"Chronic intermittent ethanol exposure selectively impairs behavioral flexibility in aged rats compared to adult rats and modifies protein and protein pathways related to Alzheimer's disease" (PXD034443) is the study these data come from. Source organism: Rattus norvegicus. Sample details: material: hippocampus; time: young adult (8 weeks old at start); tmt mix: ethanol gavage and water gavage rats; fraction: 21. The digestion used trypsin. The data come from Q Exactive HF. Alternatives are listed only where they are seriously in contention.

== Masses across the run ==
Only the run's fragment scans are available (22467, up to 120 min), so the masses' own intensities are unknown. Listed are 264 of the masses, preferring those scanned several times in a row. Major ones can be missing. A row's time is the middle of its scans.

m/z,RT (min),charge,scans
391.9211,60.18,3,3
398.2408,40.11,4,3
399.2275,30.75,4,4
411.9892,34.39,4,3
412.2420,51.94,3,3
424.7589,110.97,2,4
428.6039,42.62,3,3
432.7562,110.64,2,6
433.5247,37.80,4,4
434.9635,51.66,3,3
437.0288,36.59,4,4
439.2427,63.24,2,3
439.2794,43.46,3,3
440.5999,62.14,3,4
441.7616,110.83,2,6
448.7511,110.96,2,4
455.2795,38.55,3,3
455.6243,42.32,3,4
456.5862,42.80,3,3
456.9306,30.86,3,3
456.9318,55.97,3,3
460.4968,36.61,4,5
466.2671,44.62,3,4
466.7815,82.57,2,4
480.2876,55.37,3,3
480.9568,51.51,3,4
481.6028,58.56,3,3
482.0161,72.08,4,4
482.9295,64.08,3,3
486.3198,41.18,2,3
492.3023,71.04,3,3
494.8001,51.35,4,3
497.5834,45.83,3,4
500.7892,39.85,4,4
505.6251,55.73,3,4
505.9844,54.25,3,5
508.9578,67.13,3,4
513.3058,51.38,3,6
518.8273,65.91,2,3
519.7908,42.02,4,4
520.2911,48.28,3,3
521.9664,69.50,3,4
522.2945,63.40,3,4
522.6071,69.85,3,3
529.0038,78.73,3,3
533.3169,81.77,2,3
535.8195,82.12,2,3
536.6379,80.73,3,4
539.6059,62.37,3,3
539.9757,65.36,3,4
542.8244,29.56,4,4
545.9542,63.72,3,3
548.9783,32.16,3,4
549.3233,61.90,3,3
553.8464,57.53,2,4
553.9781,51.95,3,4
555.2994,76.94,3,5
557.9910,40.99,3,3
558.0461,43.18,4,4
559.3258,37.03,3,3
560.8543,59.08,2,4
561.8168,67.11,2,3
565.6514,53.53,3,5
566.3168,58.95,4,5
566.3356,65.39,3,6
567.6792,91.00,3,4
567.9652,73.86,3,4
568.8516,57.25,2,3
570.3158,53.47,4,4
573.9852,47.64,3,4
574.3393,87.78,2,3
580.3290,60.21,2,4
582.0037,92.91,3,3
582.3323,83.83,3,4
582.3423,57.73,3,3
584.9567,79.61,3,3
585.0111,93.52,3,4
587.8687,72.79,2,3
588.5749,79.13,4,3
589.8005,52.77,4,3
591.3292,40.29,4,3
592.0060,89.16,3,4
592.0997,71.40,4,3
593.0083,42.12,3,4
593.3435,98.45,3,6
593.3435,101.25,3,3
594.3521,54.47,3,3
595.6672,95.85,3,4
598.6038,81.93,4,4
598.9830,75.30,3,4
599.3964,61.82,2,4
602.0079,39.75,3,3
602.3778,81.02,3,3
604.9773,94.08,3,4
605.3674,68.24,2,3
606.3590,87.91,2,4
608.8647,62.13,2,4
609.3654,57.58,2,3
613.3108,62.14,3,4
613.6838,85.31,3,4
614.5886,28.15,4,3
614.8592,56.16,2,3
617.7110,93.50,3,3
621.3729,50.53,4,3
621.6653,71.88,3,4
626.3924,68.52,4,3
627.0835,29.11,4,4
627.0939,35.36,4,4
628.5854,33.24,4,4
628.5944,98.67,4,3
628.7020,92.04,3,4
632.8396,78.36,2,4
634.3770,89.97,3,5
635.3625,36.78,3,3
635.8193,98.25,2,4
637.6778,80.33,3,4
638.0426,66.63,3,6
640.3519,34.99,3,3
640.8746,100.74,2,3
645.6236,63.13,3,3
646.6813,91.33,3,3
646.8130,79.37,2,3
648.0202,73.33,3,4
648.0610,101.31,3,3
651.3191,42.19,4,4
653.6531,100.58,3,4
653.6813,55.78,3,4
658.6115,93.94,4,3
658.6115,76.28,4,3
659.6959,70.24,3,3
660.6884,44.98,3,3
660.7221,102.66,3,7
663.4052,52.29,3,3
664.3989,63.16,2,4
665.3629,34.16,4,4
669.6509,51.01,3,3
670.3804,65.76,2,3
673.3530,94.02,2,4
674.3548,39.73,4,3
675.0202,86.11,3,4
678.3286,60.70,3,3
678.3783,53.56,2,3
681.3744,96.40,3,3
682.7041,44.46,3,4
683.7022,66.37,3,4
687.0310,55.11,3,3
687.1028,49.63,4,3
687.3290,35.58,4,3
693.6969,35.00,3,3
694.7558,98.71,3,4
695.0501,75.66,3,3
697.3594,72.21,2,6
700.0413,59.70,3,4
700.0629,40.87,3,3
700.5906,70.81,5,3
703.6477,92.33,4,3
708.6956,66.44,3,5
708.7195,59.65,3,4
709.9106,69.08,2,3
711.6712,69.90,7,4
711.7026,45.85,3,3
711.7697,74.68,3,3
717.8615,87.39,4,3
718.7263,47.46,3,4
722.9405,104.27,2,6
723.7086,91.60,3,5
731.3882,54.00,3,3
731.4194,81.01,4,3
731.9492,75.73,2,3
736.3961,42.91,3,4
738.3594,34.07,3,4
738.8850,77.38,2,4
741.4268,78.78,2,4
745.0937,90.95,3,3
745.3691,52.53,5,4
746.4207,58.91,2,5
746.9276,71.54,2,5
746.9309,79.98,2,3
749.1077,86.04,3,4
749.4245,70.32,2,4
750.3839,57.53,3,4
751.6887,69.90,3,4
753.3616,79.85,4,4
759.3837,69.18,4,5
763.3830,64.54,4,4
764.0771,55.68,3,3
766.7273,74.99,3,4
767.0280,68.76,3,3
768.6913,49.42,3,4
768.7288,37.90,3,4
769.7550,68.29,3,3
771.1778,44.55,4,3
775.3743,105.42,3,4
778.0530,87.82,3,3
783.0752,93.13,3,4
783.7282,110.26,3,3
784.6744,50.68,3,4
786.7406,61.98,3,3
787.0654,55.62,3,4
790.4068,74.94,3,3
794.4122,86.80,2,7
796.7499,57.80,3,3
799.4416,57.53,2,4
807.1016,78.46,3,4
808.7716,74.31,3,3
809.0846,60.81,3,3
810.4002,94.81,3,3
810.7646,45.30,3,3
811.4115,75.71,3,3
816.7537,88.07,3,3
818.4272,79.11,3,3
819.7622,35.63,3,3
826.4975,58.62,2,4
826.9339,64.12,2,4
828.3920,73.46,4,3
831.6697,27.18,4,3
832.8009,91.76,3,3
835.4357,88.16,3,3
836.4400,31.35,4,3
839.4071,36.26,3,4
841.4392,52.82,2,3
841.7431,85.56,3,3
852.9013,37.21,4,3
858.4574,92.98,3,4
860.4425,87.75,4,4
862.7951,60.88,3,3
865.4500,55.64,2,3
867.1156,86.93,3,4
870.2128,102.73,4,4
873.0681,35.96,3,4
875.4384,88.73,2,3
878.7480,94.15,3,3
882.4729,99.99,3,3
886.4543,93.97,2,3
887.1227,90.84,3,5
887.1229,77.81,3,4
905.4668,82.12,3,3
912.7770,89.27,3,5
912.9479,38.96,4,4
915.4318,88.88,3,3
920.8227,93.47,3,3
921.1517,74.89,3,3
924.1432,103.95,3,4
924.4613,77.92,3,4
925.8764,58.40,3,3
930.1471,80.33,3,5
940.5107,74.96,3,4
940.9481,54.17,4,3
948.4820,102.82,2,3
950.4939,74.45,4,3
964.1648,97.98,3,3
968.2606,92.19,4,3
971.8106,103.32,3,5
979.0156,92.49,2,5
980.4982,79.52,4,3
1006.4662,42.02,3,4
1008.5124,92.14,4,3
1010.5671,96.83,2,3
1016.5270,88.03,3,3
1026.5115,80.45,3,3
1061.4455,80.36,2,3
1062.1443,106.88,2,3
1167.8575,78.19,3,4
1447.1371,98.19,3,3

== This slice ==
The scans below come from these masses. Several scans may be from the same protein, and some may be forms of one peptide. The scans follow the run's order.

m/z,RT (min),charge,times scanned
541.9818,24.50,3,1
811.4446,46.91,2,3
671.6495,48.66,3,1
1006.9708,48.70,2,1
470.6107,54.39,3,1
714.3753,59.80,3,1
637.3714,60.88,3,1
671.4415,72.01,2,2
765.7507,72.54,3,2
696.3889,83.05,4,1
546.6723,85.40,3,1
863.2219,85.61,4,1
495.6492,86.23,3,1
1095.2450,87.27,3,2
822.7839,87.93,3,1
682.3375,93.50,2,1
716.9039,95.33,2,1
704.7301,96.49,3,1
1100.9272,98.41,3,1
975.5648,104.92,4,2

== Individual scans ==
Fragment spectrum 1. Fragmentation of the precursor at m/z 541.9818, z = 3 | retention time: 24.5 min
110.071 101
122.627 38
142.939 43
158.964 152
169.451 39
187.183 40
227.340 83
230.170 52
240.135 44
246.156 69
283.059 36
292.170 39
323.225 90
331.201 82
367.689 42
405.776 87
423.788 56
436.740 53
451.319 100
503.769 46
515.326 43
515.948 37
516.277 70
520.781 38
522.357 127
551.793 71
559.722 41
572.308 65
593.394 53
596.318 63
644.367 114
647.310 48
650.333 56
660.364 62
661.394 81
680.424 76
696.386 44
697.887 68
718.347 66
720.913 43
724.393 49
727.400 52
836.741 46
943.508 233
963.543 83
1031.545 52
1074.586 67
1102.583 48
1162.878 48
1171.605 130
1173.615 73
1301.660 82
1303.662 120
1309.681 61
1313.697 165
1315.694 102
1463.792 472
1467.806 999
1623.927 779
ID: [TMTpro]-RAEPGESAAK[TMTpro]
Certainty: confident
Protein: F-box only protein 7 (Fbxo7, Q68FS3)
Explained peaks:
- y1, 451.32
- y2, 522.36
- y3, 593.39
- y4, 680.42
- y7, 963.54
- b3, 661.39
- b3++, 331.20
- b7, 1031.55
- b7++, 516.28
- b8, 1102.58
- b8++, 551.79
- b9, 1173.62
- b2-NH3, 515.33
- b3-NH3, 644.37
- a8, 1074.59
- precursor, 1623.93

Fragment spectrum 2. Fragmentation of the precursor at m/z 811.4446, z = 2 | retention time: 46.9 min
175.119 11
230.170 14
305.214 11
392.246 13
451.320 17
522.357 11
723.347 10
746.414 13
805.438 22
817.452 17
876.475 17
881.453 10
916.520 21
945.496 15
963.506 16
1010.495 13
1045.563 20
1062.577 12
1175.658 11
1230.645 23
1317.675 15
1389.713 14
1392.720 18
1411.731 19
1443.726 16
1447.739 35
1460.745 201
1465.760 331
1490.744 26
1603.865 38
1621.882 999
ID: [TMTpro]-SGQEVASVIQSGR
Certainty: probable
Protein: Transmembrane and coiled-coil domain family 1 (Tmcc1, D3ZH14)
Explained peaks:
- y1, 175.12
- y7, 746.41
- y8, 817.45
- y9, 916.52
- y10, 1045.56
- y12, 1230.65
- b1, 392.25
- b5, 805.44
- b6, 876.48
- b7, 963.51
- b8, 1062.58
- b9, 1175.66
- b7-H2O, 945.50
- precursor, 1621.88
- tag ion, 305.21

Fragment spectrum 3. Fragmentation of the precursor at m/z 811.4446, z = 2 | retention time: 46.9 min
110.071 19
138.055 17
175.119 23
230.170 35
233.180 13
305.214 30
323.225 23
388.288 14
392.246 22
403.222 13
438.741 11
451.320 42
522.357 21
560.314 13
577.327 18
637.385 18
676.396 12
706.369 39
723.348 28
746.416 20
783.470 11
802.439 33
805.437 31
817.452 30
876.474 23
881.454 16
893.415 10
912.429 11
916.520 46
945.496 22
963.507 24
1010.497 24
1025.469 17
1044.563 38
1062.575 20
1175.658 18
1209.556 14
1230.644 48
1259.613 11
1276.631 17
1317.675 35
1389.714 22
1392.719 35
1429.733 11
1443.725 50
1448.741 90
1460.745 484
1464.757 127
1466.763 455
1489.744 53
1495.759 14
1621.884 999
Same precursor as scan 2 and at about the same time. Shared peaks include scan 2's b7, b8, b9, y1, y7, y8, y9 and y12.
ID: [TMTpro]-SGQEVASVIQSGR
Certainty: probable
Protein: Transmembrane and coiled-coil domain family 1 (Tmcc1, D3ZH14)
Explained peaks:
- y1, 175.12
- y5, 560.31
- y7, 746.42
- y8, 817.45
- y9, 916.52
- y12, 1230.64
- b1, 392.25
- b3, 577.33
- b4, 706.37
- b5, 805.44
- b6, 876.47
- b7, 963.51
- b8, 1062.58
- b9, 1175.66
- b7-H2O, 945.50
- b8-H2O, 1044.56
- precursor-H2O++, 802.44
- precursor, 1621.88
- tag ion, 305.21

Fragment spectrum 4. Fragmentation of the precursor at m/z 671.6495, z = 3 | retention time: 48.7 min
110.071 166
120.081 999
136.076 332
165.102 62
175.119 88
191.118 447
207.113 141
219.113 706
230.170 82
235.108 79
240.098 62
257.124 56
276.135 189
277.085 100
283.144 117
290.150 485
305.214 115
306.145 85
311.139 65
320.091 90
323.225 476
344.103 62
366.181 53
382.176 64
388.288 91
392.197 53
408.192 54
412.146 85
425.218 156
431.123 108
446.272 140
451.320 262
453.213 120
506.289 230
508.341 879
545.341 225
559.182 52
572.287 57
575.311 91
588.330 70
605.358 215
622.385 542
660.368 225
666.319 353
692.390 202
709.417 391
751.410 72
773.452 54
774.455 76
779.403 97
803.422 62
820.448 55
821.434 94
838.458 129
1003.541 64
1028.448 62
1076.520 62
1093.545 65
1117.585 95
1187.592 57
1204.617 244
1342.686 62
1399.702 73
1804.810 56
ID: FAAYFQQGDM[Oxidation]ESNGK[TMTpro]
Certainty: confident
Protein: Glucose-6-phosphate isomerase (Gpi, Q6P6V0)
Explained peaks:
- y1, 451.32
- y2, 508.34
- y3, 622.39
- y4, 709.42
- y5, 838.46
- b2, 219.11
- b3, 290.15
- b4, 453.21
- b9, 1028.45
- y3-NH3, 605.36
- y4-NH3, 692.39
- y5-H2O, 820.45
- y5-NH3, 821.43
- y8-CH4SO, 1093.55
- a2, 191.12
- a4, 425.22
- int(AY-CO), 207.11
- int(AY), 235.11
- int(QQ), 257.12
- int(FQ), 276.14
- int(M[Oxidation]E), 277.09
- int(YF-CO), 283.14
- int(AAY), 306.15
- int(YF), 311.14
- int(GDM[Oxidation]), 320.09
- int(AYF), 382.18
- imm F, 120.08
- imm Y, 136.08
- tag ion, 305.21

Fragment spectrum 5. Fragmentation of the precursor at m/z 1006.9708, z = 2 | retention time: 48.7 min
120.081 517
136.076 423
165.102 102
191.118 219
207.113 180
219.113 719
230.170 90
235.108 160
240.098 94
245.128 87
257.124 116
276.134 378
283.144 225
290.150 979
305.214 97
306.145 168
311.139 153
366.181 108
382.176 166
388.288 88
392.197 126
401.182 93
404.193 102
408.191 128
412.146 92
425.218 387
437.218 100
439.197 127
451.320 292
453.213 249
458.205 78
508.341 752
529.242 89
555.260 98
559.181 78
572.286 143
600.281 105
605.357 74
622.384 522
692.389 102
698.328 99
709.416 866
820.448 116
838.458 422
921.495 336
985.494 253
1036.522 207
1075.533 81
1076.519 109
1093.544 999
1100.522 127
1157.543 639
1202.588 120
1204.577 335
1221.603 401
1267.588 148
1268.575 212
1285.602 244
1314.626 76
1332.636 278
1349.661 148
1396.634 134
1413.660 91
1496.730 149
The same neutral mass as scan 4, in a different charge state and at about the same time. The peaks in common include scan 4's b2, b3, b4, y1, y2, y3, y4 and y5.
ID: FAAYFQQGDM[Oxidation]ESNGK[TMTpro]
Certainty: confident
Protein: Glucose-6-phosphate isomerase (Gpi, Q6P6V0)
Explained peaks:
- y1, 451.32
- y2, 508.34
- y3, 622.38
- y4, 709.42
- y5, 838.46
- y6, 985.49
- y7, 1100.52
- y8, 1157.54
- y9, 1285.60
- y10, 1413.66
- b2, 219.11
- b3, 290.15
- b4, 453.21
- b5, 600.28
- y3-NH3, 605.36
- y4-NH3, 692.39
- y5-H2O, 820.45
- y6-CH4SO, 921.50
- y7-CH4SO, 1036.52
- y8-CH4SO, 1093.54
- y9-CH4SO, 1221.60
- y9-H2O, 1267.59
- y9-NH3, 1268.58
- y10-CH4SO, 1349.66
- y10-NH3, 1396.63
- y10-H2O++, 698.33
- y11-CH4SO, 1496.73
- a2, 191.12
- a4, 425.22
- a5, 572.29
- int(AY-CO), 207.11
- int(AY), 235.11
- int(QQ), 257.12
- int(FQ), 276.13
- int(YF-CO), 283.14
- int(AAY), 306.15
- int(YF), 311.14
- int(AYF), 382.18
- int(FQQ), 404.19
- int(YFQ), 439.20
- imm F, 120.08
- imm Y, 136.08
- tag ion, 305.21

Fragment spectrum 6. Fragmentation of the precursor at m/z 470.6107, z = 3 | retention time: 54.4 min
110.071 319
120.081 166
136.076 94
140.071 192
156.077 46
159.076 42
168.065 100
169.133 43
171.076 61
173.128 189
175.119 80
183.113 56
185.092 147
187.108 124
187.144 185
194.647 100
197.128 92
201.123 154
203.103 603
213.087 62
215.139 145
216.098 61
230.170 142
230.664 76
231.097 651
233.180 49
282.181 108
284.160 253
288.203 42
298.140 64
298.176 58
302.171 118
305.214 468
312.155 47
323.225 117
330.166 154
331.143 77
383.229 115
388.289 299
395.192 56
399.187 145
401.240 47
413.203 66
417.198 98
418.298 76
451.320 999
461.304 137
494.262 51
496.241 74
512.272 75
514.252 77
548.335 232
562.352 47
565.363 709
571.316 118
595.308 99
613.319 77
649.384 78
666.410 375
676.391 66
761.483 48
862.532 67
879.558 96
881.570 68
ID: TEVSLTLTNK[TMTpro]
Certainty: confident
Protein: IQ motif containing GTPase activating protein 1 (Iqgap1, A0A8I6AJK7)
Explained peaks:
- y1, 451.32
- y2, 565.36
- y3, 666.41
- b2, 231.10
- b3, 330.17
- b4, 417.20
- y2-NH3, 548.34
- y3-NH3, 649.38
- y4-H2O, 761.48
- y5-H2O, 862.53
- b2-H2O, 213.09
- b3-H2O, 312.16
- b4-H2O, 399.19
- b5-H2O, 512.27
- b6-H2O, 613.32
- a2, 203.10
- a3, 302.17
- int(SL-CO), 173.13
- int(SL-H2O), 183.11
- int(VS), 187.11
- int(LT-CO), 187.14
- int(LT-H2O), 197.13
- int(SL), 201.12
- int(LT), 215.14
- int(TN), 216.10
- int(VSLT), 401.24
- tag ion, 305.21

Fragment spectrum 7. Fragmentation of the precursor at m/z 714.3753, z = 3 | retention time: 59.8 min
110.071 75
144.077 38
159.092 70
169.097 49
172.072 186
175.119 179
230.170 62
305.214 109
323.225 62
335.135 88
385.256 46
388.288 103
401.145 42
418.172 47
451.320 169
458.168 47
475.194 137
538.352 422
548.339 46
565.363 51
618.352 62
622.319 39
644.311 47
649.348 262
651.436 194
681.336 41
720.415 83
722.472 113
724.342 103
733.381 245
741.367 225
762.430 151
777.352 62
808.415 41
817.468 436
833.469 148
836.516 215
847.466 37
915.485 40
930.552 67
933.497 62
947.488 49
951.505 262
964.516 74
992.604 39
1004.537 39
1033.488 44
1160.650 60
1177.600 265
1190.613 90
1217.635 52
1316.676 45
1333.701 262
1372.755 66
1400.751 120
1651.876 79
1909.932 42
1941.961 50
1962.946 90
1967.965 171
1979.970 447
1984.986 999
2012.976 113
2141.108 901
ID: [TMTpro]-TTWDRPEPLPPGWER
Certainty: confident
Protein: E3 ubiquitin-protein ligase (Itch, A0A0G2K9T1)
Explained peaks:
- y1, 175.12
- y5, 644.31
- y6, 741.37
- y8, 951.51
- y10, 1177.60
- y11, 1333.70
- b4, 808.42
- b5, 964.52
- b7, 1190.61
- b9, 1400.75
- b12, 1651.88
- y6-NH3, 724.34
- y8-H2O, 933.50
- y11-NH3, 1316.68
- b5-NH3, 947.49
- a9, 1372.76
- precursor, 2141.11
- imm W, 159.09
- tag ion, 305.21

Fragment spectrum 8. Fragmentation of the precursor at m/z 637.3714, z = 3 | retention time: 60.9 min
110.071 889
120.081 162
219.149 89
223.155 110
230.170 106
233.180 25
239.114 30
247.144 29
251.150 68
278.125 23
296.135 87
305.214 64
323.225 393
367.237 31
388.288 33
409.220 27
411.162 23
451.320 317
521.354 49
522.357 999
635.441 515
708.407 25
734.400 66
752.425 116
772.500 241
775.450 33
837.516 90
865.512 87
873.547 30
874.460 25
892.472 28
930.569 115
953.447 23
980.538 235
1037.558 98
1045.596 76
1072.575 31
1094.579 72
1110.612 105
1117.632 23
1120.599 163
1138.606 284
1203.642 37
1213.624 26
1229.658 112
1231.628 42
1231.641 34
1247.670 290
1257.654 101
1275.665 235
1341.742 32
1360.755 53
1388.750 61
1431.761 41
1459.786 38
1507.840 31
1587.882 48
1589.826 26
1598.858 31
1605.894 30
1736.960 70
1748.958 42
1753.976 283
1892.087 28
ID: [TMTpro]-FVSNIDGTHIAK[TMTpro]
Certainty: confident
Protein: Glucose-6-phosphate isomerase (Gpi, Q6P6V0)
Explained peaks:
- y1, 451.32
- y2, 522.36
- y3, 635.44
- y4, 772.50
- y5, 873.55
- y6, 930.57
- y7, 1045.60
- b4, 752.43
- b5, 865.51
- b6, 980.54
- b7, 1037.56
- b8, 1138.61
- b9, 1275.67
- b10, 1388.75
- b11, 1459.79
- y10-H2O, 1341.74
- b8-H2O, 1120.60
- b9-H2O, 1257.65
- a5, 837.52
- a8, 1110.61
- a9, 1247.67
- a10, 1360.76
- int(HI-CO), 223.16
- int(TH), 239.11
- int(HI), 251.15
- int(GTH-H2O), 278.13
- int(GTH), 296.14
- int(GTHI), 409.22
- int(DGTH), 411.16
- imm H, 110.07
- imm F, 120.08
- tag ion, 305.21

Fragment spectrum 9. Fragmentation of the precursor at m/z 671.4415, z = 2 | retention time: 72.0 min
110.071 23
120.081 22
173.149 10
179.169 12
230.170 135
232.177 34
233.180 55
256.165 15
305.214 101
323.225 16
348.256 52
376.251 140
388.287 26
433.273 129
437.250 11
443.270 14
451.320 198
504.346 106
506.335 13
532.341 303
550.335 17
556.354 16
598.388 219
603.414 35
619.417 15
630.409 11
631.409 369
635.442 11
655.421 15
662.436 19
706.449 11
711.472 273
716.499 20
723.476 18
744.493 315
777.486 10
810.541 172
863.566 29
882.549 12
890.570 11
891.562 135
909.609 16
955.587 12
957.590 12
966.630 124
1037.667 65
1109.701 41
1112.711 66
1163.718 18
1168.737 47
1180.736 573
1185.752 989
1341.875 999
ID: [TMTpro]-AGVVLFK[TMTpro]
Certainty: confident
Protein: Damage-control phosphatase ARMT1 (Armt1, Q6AYT5)
Explained peaks:
- y1, 451.32
- y2, 598.39
- y3, 711.47
- y4, 810.54
- y5, 909.61
- y6, 966.63
- b1, 376.25
- b2, 433.27
- b3, 532.34
- b4, 631.41
- b5, 744.49
- b6, 891.56
- a1, 348.26
- a3, 504.35
- a4, 603.41
- a5, 716.50
- a6, 863.57
- precursor-H2O++, 662.44
- precursor, 1341.88
- int(GVV), 256.17
- imm F, 120.08
- tag ion, 305.21

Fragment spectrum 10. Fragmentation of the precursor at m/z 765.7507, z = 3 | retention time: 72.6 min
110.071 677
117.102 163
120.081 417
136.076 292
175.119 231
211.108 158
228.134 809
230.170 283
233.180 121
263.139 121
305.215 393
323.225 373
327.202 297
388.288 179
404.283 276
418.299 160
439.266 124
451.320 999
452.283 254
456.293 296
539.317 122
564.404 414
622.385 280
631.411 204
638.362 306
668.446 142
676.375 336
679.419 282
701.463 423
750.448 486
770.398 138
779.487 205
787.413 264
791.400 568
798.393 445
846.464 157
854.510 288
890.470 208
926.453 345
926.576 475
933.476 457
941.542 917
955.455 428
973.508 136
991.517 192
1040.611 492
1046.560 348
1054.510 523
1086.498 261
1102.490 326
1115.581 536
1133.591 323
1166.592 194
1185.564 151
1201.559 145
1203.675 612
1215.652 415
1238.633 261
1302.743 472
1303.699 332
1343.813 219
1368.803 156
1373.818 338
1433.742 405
ID: [TMTpro]-FWC[Carbamidomethyl]QQLAMPQHIK[TMTpro]
Certainty: confident
Protein: E3 ubiquitin-protein ligase (Itch, A0A0G2K9T1)
Explained peaks:
- y1, 451.32
- y2, 564.40
- y3, 701.46
- y5, 926.58
- b1, 452.28
- b2, 638.36
- b3, 798.39
- b4, 926.45
- b5, 1054.51
- b7, 1238.63
- a3, 770.40
- imm H, 110.07
- imm F, 120.08
- tag ion, 305.22

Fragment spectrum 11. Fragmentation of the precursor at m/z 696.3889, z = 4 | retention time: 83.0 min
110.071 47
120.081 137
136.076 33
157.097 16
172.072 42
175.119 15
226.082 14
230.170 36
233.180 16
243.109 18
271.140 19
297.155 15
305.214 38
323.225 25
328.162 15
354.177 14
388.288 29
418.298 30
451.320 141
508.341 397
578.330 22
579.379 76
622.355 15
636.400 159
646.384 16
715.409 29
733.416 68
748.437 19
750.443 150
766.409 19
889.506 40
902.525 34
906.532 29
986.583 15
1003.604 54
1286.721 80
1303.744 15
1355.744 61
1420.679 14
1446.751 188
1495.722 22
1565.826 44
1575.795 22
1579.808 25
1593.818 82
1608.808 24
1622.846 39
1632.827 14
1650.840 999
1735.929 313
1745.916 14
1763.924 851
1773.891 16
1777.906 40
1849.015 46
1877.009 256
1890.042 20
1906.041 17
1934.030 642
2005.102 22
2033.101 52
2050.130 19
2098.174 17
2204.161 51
ID: [TMTpro]-LC[Carbamidomethyl]LGVRPGEC[Carbamidomethyl]FGLLGVNGAGK[TMTpro]
Certainty: confident
Protein: ATP-binding cassette sub-family A member 2 (Abca2, Q9ESR9)
Explained peaks:
- y1, 451.32
- y2, 508.34
- y3, 579.38
- y4, 636.40
- y5, 750.44
- y7, 906.53
- b1, 418.30
- b2, 578.33
- b4, 748.44
- b6, 1003.60
- b9, 1286.72
- b10, 1446.75
- b11, 1593.82
- b12, 1650.84
- b13, 1763.92
- b14, 1877.01
- b15, 1934.03
- b16, 2033.10
- b18, 2204.16
- y5-NH3, 733.42
- y7-NH3, 889.51
- b6-NH3, 986.58
- b12-H2O, 1632.83
- b13-H2O, 1745.92
- a11, 1565.83
- a12, 1622.85
- a13, 1735.93
- a14, 1849.02
- a15, 1906.04
- a16, 2005.10
- int(GV), 157.10
- int(NG), 172.07
- int(NGA), 243.11
- int(GVN), 271.14
- int(GVNG), 328.16
- imm F, 120.08
- tag ion, 305.21

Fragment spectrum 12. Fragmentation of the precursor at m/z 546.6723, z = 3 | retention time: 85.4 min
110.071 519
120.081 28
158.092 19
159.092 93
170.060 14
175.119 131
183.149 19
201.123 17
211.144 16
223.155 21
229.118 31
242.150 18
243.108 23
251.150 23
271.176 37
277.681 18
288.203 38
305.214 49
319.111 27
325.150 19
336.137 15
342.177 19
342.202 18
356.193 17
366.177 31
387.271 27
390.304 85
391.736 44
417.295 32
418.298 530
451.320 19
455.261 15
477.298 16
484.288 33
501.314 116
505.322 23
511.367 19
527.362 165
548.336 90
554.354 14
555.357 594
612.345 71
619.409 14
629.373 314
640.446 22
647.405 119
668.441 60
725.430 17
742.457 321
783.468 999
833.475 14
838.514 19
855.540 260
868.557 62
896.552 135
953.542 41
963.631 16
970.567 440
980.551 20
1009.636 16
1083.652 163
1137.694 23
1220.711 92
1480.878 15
ID: [TMTpro]-LHLDLLQNVLR
Certainty: confident
Protein: Multidrug resistance-associated protein 1 (Abcc1, Q8CG09)
Explained peaks:
- y1, 175.12
- y2, 288.20
- y3, 387.27
- y4, 501.31
- y5, 629.37
- y6, 742.46
- y7, 855.54
- y8, 970.57
- y9, 1083.65
- y10, 1220.71
- b1, 418.30
- b2, 555.36
- b3, 668.44
- b4, 783.47
- b5, 896.55
- b6, 1009.64
- b6++, 505.32
- b7, 1137.69
- y1-NH3, 158.09
- y2-NH3, 271.18
- y4-NH3, 484.29
- y5-NH3, 612.35
- y6-NH3, 725.43
- y7-NH3, 838.51
- y8-NH3, 953.54
- a1, 390.30
- a2, 527.36
- a3, 640.45
- a5, 868.56
- int(LD-CO), 201.12
- int(HL-CO), 223.16
- int(LD), 229.12
- int(LQ), 242.15
- int(QN), 243.11
- int(HL), 251.15
- int(QNV), 342.18
- int(LDL), 342.20
- int(LQN), 356.19
- int(HLD), 366.18
- int(LQNV), 455.26
- imm H, 110.07
- tag ion, 305.21

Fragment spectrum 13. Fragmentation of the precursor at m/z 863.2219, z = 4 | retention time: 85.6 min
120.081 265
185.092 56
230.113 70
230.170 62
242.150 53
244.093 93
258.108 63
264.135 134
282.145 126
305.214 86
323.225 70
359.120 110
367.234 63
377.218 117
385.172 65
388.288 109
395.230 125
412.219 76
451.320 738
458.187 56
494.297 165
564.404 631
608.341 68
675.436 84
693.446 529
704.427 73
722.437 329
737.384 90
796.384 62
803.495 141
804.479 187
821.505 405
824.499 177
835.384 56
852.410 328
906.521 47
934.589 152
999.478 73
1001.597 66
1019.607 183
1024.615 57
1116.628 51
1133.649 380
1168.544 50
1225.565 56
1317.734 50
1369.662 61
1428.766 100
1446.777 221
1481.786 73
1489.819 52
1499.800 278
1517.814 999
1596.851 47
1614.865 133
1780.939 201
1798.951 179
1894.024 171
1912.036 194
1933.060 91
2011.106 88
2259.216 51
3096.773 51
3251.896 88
ID: TTSK[TMTpro]PSINPSEAPPSIVNEDFLQELK[TMTpro]
Certainty: confident
Protein: Alkyldihydroxyacetonephosphate synthase, peroxisomal (Agps, Q9EQR2)
Explained peaks:
- y1, 451.32
- y2, 564.40
- y3, 693.45
- y4, 821.51
- y5, 934.59
- y14, 1933.06
- b4, 722.44
- b6, 906.52
- b7, 1019.61
- b8, 1133.65
- b10, 1317.73
- b11, 1446.78
- b12, 1517.81
- b13, 1614.87
- b15, 1798.95
- b16, 1912.04
- b17, 2011.11
- y3-H2O, 675.44
- y4-H2O, 803.50
- y4-NH3, 804.48
- b2-H2O, 185.09
- b4-H2O, 704.43
- b7-H2O, 1001.60
- b8-NH3, 1116.63
- b11-H2O, 1428.77
- b12-H2O, 1499.80
- b13-H2O, 1596.85
- b15-H2O, 1780.94
- b16-H2O, 1894.02
- a12, 1489.82
- int(QE-CO), 230.11
- int(LQ), 242.15
- int(NE), 244.09
- int(QE), 258.11
- int(PPS-H2O), 264.14
- int(PPS), 282.15
- int(NED), 359.12
- int(PSEA), 385.17
- int(PPSI), 395.23
- int(PSIN), 412.22
- int(VNED), 458.19
- int(PPSIV), 494.30
- int(PPSIVN), 608.34
- imm F, 120.08
- tag ion, 305.21

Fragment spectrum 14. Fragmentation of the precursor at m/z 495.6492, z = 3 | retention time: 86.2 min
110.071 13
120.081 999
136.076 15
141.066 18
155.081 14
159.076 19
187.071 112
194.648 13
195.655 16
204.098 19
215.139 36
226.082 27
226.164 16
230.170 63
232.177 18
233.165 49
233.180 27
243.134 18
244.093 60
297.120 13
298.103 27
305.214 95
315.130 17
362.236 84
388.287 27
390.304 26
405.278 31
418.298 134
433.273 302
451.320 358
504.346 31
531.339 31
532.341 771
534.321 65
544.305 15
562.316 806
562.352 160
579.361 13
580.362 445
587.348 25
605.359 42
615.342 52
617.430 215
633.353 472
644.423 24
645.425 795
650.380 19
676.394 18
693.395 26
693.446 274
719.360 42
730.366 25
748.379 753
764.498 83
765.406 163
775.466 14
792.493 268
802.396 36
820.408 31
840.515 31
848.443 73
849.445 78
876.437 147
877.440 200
ID: [TMTpro]-LNLFLEK[TMTpro]
Certainty: confident
Protein: PNMA family member 2 (Pnma2, D4A068)
Explained peaks:
- y1, 451.32
- y1++, 226.16
- y2, 580.36
- y3, 693.45
- y4, 840.52
- y6++, 534.32
- b1, 418.30
- b2, 532.34
- b3, 645.43
- b4, 792.49
- y2-H2O, 562.35
- b4-NH3, 775.47
- a1, 390.30
- a2, 504.35
- a3, 617.43
- a4, 764.50
- int(LE-CO), 215.14
- int(LE), 243.13
- imm F, 120.08
- tag ion, 305.21

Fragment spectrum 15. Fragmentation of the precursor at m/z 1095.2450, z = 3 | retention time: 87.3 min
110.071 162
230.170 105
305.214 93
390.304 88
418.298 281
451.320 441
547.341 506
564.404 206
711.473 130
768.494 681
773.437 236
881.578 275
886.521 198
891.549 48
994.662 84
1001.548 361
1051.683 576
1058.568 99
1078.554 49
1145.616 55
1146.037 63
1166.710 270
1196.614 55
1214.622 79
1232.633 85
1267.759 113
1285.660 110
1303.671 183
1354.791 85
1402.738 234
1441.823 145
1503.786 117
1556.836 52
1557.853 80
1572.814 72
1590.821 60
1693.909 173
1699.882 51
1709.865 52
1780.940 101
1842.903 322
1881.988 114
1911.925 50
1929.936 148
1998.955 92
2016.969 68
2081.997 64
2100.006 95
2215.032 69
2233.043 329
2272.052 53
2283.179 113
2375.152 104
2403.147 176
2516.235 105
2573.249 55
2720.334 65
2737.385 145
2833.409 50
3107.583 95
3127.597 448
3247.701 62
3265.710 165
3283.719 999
ID: [TMTpro]-IEPELDGSSAVTSHDSSTN[Deamidated]GLIGFIK[TMTpro]
Certainty: confident
Protein: Glucose-6-phosphate isomerase (Gpi, Q6P6V0)
Explained peaks:
- y1, 451.32
- y2, 564.40
- y3, 711.47
- y4, 768.49
- y5, 881.58
- y6, 994.66
- y7, 1051.68
- y8, 1166.71
- y9, 1267.76
- y10, 1354.79
- y11, 1441.82
- y12, 1556.84
- y13, 1693.91
- y14, 1780.94
- y15, 1881.99
- y20, 2283.18
- y24, 2737.39
- b1, 418.30
- b2, 547.34
- b4, 773.44
- b5, 886.52
- b6, 1001.55
- b7, 1058.57
- b9, 1232.63
- b10, 1303.67
- b11, 1402.74
- b12, 1503.79
- b13, 1590.82
- b15, 1842.90
- b16, 1929.94
- b17, 2016.97
- b19, 2233.04
- b21, 2403.15
- b22, 2516.24
- b23, 2573.25
- b24, 2720.33
- b25, 2833.41
- b9-H2O, 1214.62
- b10-H2O, 1285.66
- b13-H2O, 1572.81
- b14-H2O, 1709.87
- b16-H2O, 1911.93
- b17-H2O, 1998.96
- b18-H2O, 2100.01
- b19-H2O, 2215.03
- b20-H2O, 2272.05
- a1, 390.30
- a21, 2375.15
- precursor, 3283.72
- imm H, 110.07
- tag ion, 305.21
- y12 M+1, 1557.85

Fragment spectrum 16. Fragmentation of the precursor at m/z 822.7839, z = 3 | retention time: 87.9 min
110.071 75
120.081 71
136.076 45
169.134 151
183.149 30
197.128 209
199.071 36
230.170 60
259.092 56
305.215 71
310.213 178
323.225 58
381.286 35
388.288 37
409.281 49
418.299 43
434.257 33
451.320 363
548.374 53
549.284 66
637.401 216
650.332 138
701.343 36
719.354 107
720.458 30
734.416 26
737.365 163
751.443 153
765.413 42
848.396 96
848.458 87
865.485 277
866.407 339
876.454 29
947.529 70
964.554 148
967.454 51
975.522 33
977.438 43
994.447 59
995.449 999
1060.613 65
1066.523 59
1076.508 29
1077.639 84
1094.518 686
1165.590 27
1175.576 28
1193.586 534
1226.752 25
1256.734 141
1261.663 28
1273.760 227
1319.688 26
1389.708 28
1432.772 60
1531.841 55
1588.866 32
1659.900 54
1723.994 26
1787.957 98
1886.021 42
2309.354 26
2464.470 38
ID: [TMTpro]-EDTSEEVVPVLVNNWK[TMTpro]
Certainty: confident
Protein: Multidrug resistance-associated protein 1 (Abcc1, Q8CG09)
Explained peaks:
- y1, 451.32
- y2, 637.40
- y3, 751.44
- y4, 865.49
- y5, 964.55
- y6, 1077.64
- y8, 1273.76
- b1, 434.26
- b2, 549.28
- b3, 650.33
- b4, 737.37
- b5, 866.41
- b6, 995.45
- b7, 1094.52
- b8, 1193.59
- b10, 1389.71
- y3-NH3, 734.42
- y4-NH3, 848.46
- y5-NH3, 947.53
- y6-NH3, 1060.61
- y8-NH3, 1256.73
- b4-H2O, 719.35
- b5-H2O, 848.40
- b6-H2O, 977.44
- b7-H2O, 1076.51
- b8-H2O, 1175.58
- a6, 967.45
- a7, 1066.52
- a8, 1165.59
- int(VP-CO), 169.13
- int(VP), 197.13
- int(EE), 259.09
- int(PVL), 310.21
- int(VPVL), 409.28
- tag ion, 305.22

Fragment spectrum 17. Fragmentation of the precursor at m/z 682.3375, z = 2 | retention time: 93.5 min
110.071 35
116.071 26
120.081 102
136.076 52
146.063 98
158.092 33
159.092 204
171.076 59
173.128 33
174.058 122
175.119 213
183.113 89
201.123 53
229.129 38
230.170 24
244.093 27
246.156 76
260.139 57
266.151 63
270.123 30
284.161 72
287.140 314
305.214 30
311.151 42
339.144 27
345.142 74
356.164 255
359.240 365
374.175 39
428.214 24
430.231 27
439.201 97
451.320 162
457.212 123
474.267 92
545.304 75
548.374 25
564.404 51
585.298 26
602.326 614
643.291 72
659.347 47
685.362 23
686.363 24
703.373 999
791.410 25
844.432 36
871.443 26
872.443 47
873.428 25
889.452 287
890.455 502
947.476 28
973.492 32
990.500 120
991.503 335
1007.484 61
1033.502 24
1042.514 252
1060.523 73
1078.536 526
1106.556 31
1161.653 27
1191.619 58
ID: [Acetyl]-MLSTWTGADIAR
Certainty: confident
Protein: Transporter (Slc6a1, A0ABK0LHN7)
Explained peaks:
- y1, 175.12
- y2, 246.16
- y3, 359.24
- y4, 474.27
- y5, 545.30
- y6, 602.33
- y7, 703.37
- y8, 889.45
- y9, 990.50
- b1, 174.06
- b2, 287.14
- b3, 374.18
- y1-NH3, 158.09
- y2-NH3, 229.13
- y6-NH3, 585.30
- y7-H2O, 685.36
- y8-H2O, 871.44
- b3-H2O, 356.16
- b4-H2O, 457.21
- b5-H2O, 643.29
- a1, 146.06
- int(LS-CO), 173.13
- int(LS-H2O), 183.11
- int(LS), 201.12
- int(GAD), 244.09
- int(TGAD), 345.14
- imm W, 159.09

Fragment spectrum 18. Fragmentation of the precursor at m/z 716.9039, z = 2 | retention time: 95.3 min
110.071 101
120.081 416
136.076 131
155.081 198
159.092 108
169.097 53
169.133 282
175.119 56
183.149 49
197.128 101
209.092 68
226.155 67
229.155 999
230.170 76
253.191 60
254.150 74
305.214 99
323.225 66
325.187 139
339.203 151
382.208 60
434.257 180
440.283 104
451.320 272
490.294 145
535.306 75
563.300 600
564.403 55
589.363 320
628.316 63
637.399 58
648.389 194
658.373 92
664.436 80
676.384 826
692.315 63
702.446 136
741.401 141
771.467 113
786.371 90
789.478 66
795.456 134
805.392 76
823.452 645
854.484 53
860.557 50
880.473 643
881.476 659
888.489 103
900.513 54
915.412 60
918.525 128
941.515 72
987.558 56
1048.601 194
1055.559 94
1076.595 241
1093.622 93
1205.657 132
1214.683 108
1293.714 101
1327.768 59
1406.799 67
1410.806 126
ID: [TMTpro]-EEIFGPVQPL
Certainty: probable
Competing matches: [TMTpro]-EEIFGPVQPI - unlikely
Protein: Aldehyde dehydrogenase X, mitochondrial (Aldh1b1, Q66HF8) (or a close relative)
Explained peaks, assuming the first:
- y2, 229.16
- b1, 434.26
- b2, 563.30
- b3, 676.38
- b4, 823.45
- b5, 880.47
- b7, 1076.60
- y3-H2O, 339.20
- b3-H2O, 658.37
- a2, 535.31
- a3, 648.39
- a4, 795.46
- a7, 1048.60
- int(GP), 155.08
- int(PV-CO), 169.13
- int(PV), 197.13
- int(GPV), 254.15
- int(PVQ), 325.19
- int(GPVQ), 382.21
- imm F, 120.08
- tag ion, 305.21
- b5 M+1, 881.48

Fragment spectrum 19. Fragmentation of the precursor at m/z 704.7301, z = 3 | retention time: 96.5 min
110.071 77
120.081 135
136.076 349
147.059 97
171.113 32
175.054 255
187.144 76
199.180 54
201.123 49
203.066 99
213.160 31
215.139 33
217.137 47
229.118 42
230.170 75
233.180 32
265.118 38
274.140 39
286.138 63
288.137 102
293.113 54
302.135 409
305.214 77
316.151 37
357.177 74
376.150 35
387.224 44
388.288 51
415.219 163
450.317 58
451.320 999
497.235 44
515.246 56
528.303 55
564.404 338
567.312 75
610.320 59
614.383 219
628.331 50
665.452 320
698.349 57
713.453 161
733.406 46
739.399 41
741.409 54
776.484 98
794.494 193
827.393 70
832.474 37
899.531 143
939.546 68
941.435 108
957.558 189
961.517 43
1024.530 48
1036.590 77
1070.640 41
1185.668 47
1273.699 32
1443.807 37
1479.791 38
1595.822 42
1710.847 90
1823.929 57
ID: SDVLLGTAGLDIYETLK[TMTpro]
Certainty: confident
Protein: E3 ubiquitin-protein ligase (Itch, A0A0G2K9T1)
Explained peaks:
- y1, 451.32
- y2, 564.40
- y3, 665.45
- y4, 794.49
- y5, 957.56
- y6, 1070.64
- y7, 1185.67
- b2, 203.07
- b3, 302.14
- b4, 415.22
- b5, 528.30
- y4-H2O, 776.48
- y5-H2O, 939.55
- b6-H2O, 567.31
- b8-H2O, 739.40
- b11-H2O, 1024.53
- a3, 274.14
- a4, 387.22
- int(LG), 171.11
- int(TL-CO), 187.14
- int(LD-CO), 201.12
- int(VL), 213.16
- int(TL), 215.14
- int(LD), 229.12
- int(YE-CO), 265.12
- int(GLD), 286.14
- int(YE), 293.11
- int(AGLD), 357.18
- imm Y, 136.08
- tag ion, 305.21

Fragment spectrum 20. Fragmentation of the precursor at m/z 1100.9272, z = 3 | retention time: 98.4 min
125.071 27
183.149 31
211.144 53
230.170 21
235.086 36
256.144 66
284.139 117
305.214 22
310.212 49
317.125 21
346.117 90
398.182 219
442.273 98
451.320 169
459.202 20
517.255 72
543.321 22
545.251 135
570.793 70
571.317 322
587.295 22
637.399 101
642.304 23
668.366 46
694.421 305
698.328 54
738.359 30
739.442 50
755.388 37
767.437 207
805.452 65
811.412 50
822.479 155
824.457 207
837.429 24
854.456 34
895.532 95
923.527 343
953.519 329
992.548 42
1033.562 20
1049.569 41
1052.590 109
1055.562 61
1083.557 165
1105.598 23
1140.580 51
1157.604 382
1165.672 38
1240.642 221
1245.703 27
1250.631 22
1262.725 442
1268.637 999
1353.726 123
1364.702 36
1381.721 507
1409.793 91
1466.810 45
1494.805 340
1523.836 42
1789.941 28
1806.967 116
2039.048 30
ID: [TMTpro]-HEPVGVC[Carbamidomethyl]GQIIPWNFPLVMQGWK[TMTpro]
Certainty: confident
Protein: Aldehyde dehydrogenase X, mitochondrial (Aldh1b1, Q66HF8)
Explained peaks:
- y1, 451.32
- y2, 637.40
- y3, 694.42
- y4, 822.48
- y5, 953.52
- y6, 1052.59
- y7, 1165.67
- y8, 1262.73
- y9, 1409.79
- y10, 1523.84
- y12, 1806.97
- b1, 442.27
- b2, 571.32
- b3, 668.37
- b4, 767.44
- b5, 824.46
- b6, 923.53
- b7, 1083.56
- b8, 1140.58
- b8++, 570.79
- b9, 1268.64
- b10, 1381.72
- b11, 1494.81
- b15, 2039.05
- y4-NH3, 805.45
- y8-NH3, 1245.70
- y12-NH3, 1789.94
- b9-H2O, 1250.63
- b10-NH3, 1364.70
- a2, 543.32
- a4, 739.44
- a6, 895.53
- a7, 1055.56
- a9, 1240.64
- a10, 1353.73
- a11, 1466.81
- int(IP-CO), 183.15
- int(IP), 211.14
- int(PW-CO), 256.14
- int(PW), 284.14
- int(PLV), 310.21
- int(GVC[Carbamidomethyl]), 317.13
- int(C[Carbamidomethyl]GQ), 346.12
- int(PWN), 398.18
- int(C[Carbamidomethyl]GQI), 459.20
- int(PWNF), 545.25
- int(PWNFP), 642.30
- int(PWNFPL), 755.39
- tag ion, 305.21

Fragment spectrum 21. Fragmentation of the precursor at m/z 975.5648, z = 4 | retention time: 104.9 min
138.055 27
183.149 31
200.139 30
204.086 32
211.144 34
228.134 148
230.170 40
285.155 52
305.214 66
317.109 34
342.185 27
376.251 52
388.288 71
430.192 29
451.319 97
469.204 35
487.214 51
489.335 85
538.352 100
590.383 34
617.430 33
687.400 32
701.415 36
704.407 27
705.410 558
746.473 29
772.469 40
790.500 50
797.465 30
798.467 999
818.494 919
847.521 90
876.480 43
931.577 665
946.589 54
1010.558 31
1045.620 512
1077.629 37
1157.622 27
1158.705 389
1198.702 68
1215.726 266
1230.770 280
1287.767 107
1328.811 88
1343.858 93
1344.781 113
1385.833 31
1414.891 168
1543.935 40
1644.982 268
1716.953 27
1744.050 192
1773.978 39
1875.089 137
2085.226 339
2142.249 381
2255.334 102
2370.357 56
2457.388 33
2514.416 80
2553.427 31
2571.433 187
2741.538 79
ID: [TMTpro]-AITDIINIGIGGSDLGPLMVTEALK[TMTpro]PYSK[TMTpro]
Certainty: confident
Protein: Glucose-6-phosphate isomerase (Gpi, Q6P6V0)
Explained peaks:
- y1, 451.32
- y2, 538.35
- y3, 701.42
- y4, 798.47
- y5, 1230.77
- y6, 1343.86
- y7, 1414.89
- y8, 1543.94
- y8++, 772.47
- y9, 1644.98
- y10, 1744.05
- y11, 1875.09
- y13, 2085.23
- y14, 2142.25
- y15, 2255.33
- y16, 2370.36
- y17, 2457.39
- y18, 2514.42
- y19, 2571.43
- y21, 2741.54
- b1, 376.25
- b2, 489.34
- b3, 590.38
- b4, 705.41
- b5, 818.49
- b6, 931.58
- b7, 1045.62
- b8, 1158.71
- b9, 1215.73
- b10, 1328.81
- b11, 1385.83
- y19-H2O, 2553.43
- b4-H2O, 687.40
- b9-NH3, 1198.70
- a5, 790.50
- int(PL-CO), 183.15
- int(IN-CO), 200.14
- int(PL), 211.14
- int(IN), 228.13
- int(NIG), 285.16
- int(GGSD), 317.11
- int(PLM), 342.19
- int(ALK[TMTpro]), 617.43
- int(EALK[TMTpro]), 746.47
- tag ion, 305.21

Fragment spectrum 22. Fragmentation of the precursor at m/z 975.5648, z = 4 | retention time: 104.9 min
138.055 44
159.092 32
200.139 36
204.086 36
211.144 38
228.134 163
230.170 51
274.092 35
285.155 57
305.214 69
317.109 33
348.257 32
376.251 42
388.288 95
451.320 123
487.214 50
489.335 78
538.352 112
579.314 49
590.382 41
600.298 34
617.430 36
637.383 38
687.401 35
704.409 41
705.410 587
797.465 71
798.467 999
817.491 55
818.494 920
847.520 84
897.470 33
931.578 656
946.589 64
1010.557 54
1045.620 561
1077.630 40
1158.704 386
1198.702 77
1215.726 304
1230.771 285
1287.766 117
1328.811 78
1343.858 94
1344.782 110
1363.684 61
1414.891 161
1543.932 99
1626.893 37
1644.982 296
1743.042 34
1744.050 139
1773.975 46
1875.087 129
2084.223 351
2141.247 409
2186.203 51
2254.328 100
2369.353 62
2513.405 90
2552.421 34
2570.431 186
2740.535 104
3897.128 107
The same precursor as scan 21 and at about the same time. Shared peaks include that scan's y4, y5, y6, y7, y8, y9, y10 and y11.
ID: [TMTpro]-AITDIINIGIGGSDLGPLMVTEALK[TMTpro]PYSK[TMTpro]
Certainty: confident
Protein: Glucose-6-phosphate isomerase (Gpi, Q6P6V0)
Explained peaks:
- y1, 451.32
- y2, 538.35
- y4, 798.47
- y5, 1230.77
- y6, 1343.86
- y7, 1414.89
- y8, 1543.93
- y9, 1644.98
- y10, 1744.05
- y11, 1875.09
- b1, 376.25
- b2, 489.34
- b3, 590.38
- b4, 705.41
- b5, 818.49
- b6, 931.58
- b7, 1045.62
- b8, 1158.70
- b9, 1215.73
- b10, 1328.81
- b4-H2O, 687.40
- b9-NH3, 1198.70
- b14-H2O, 1626.89
- a1, 348.26
- int(IN-CO), 200.14
- int(PL), 211.14
- int(IN), 228.13
- int(NIG), 285.16
- int(GGSD), 317.11
- int(ALK[TMTpro]), 617.43
- tag ion, 305.21

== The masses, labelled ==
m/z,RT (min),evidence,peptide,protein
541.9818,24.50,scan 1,[TMTpro]-RAEPGESAAK[TMTpro],Fbxo7
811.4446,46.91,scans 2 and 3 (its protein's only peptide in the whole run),[TMTpro]-SGQEVASVIQSGR,Tmcc1 (rests on one peptide)
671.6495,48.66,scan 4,FAAYFQQGDM[Oxidation]ESNGK[TMTpro],Gpi
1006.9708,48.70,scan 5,FAAYFQQGDM[Oxidation]ESNGK[TMTpro],Gpi
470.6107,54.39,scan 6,TEVSLTLTNK[TMTpro],Iqgap1
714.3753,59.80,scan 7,[TMTpro]-TTWDRPEPLPPGWER,Itch
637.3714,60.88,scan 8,[TMTpro]-FVSNIDGTHIAK[TMTpro],Gpi
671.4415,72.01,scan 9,[TMTpro]-AGVVLFK[TMTpro],Armt1
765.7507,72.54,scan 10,[TMTpro]-FWC[Carbamidomethyl]QQLAMPQHIK[TMTpro],Itch
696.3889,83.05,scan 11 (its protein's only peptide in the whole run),[TMTpro]-LC[Carbamidomethyl]LGVRPGEC[Carbamidomethyl]FGLLGVNGAGK[TMTpro],Abca2 (rests on one peptide)
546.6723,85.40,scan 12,[TMTpro]-LHLDLLQNVLR,Abcc1
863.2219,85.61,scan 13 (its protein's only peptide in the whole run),TTSK[TMTpro]PSINPSEAPPSIVNEDFLQELK[TMTpro],Agps (rests on one peptide)
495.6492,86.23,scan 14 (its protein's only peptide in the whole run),[TMTpro]-LNLFLEK[TMTpro],Pnma2 (rests on one peptide)
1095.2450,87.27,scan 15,[TMTpro]-IEPELDGSSAVTSHDSSTN[Deamidated]GLIGFIK[TMTpro],Gpi
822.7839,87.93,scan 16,[TMTpro]-EDTSEEVVPVLVNNWK[TMTpro],Abcc1
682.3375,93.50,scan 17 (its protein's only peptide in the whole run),[Acetyl]-MLSTWTGADIAR,Slc6a1 (rests on one peptide)
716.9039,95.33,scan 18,[TMTpro]-EEIFGPVQPL,Aldh1b1 (or a close relative)
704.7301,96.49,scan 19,SDVLLGTAGLDIYETLK[TMTpro],Itch
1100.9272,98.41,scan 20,[TMTpro]-HEPVGVC[Carbamidomethyl]GQIIPWNFPLVMQGWK[TMTpro],Aldh1b1
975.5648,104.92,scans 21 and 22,[TMTpro]-AITDIINIGIGGSDLGPLMVTEALK[TMTpro]PYSK[TMTpro],Gpi

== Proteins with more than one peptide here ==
- Scans 4, 5, 8, 15, 21 and 22: 4 peptides of Glucose-6-phosphate isomerase (Gpi, Q6P6V0). These scans cover residues 148-176, 183-194, 348-362 and 525-550 of its 558 residues.
- Scans 7, 10 and 19: 3 peptides of E3 ubiquitin-protein ligase (Itch, A0A0G2K9T1). These scans cover residues 91-107, 313-327 and 498-510 of its 864 residues.
- Scans 12 and 16: 2 peptides of Multidrug resistance-associated protein 1 (Abcc1, Q8CG09). These scans cover residues 247-262 and 1049-1059 of its 1532 residues.
- Scans 18 and 20: 2 peptides of Aldehyde dehydrogenase X, mitochondrial (Aldh1b1, Q66HF8). These scans cover residues 175-197 and 417-426 of its 519 residues. 1 of the peptides could also come from a close relative.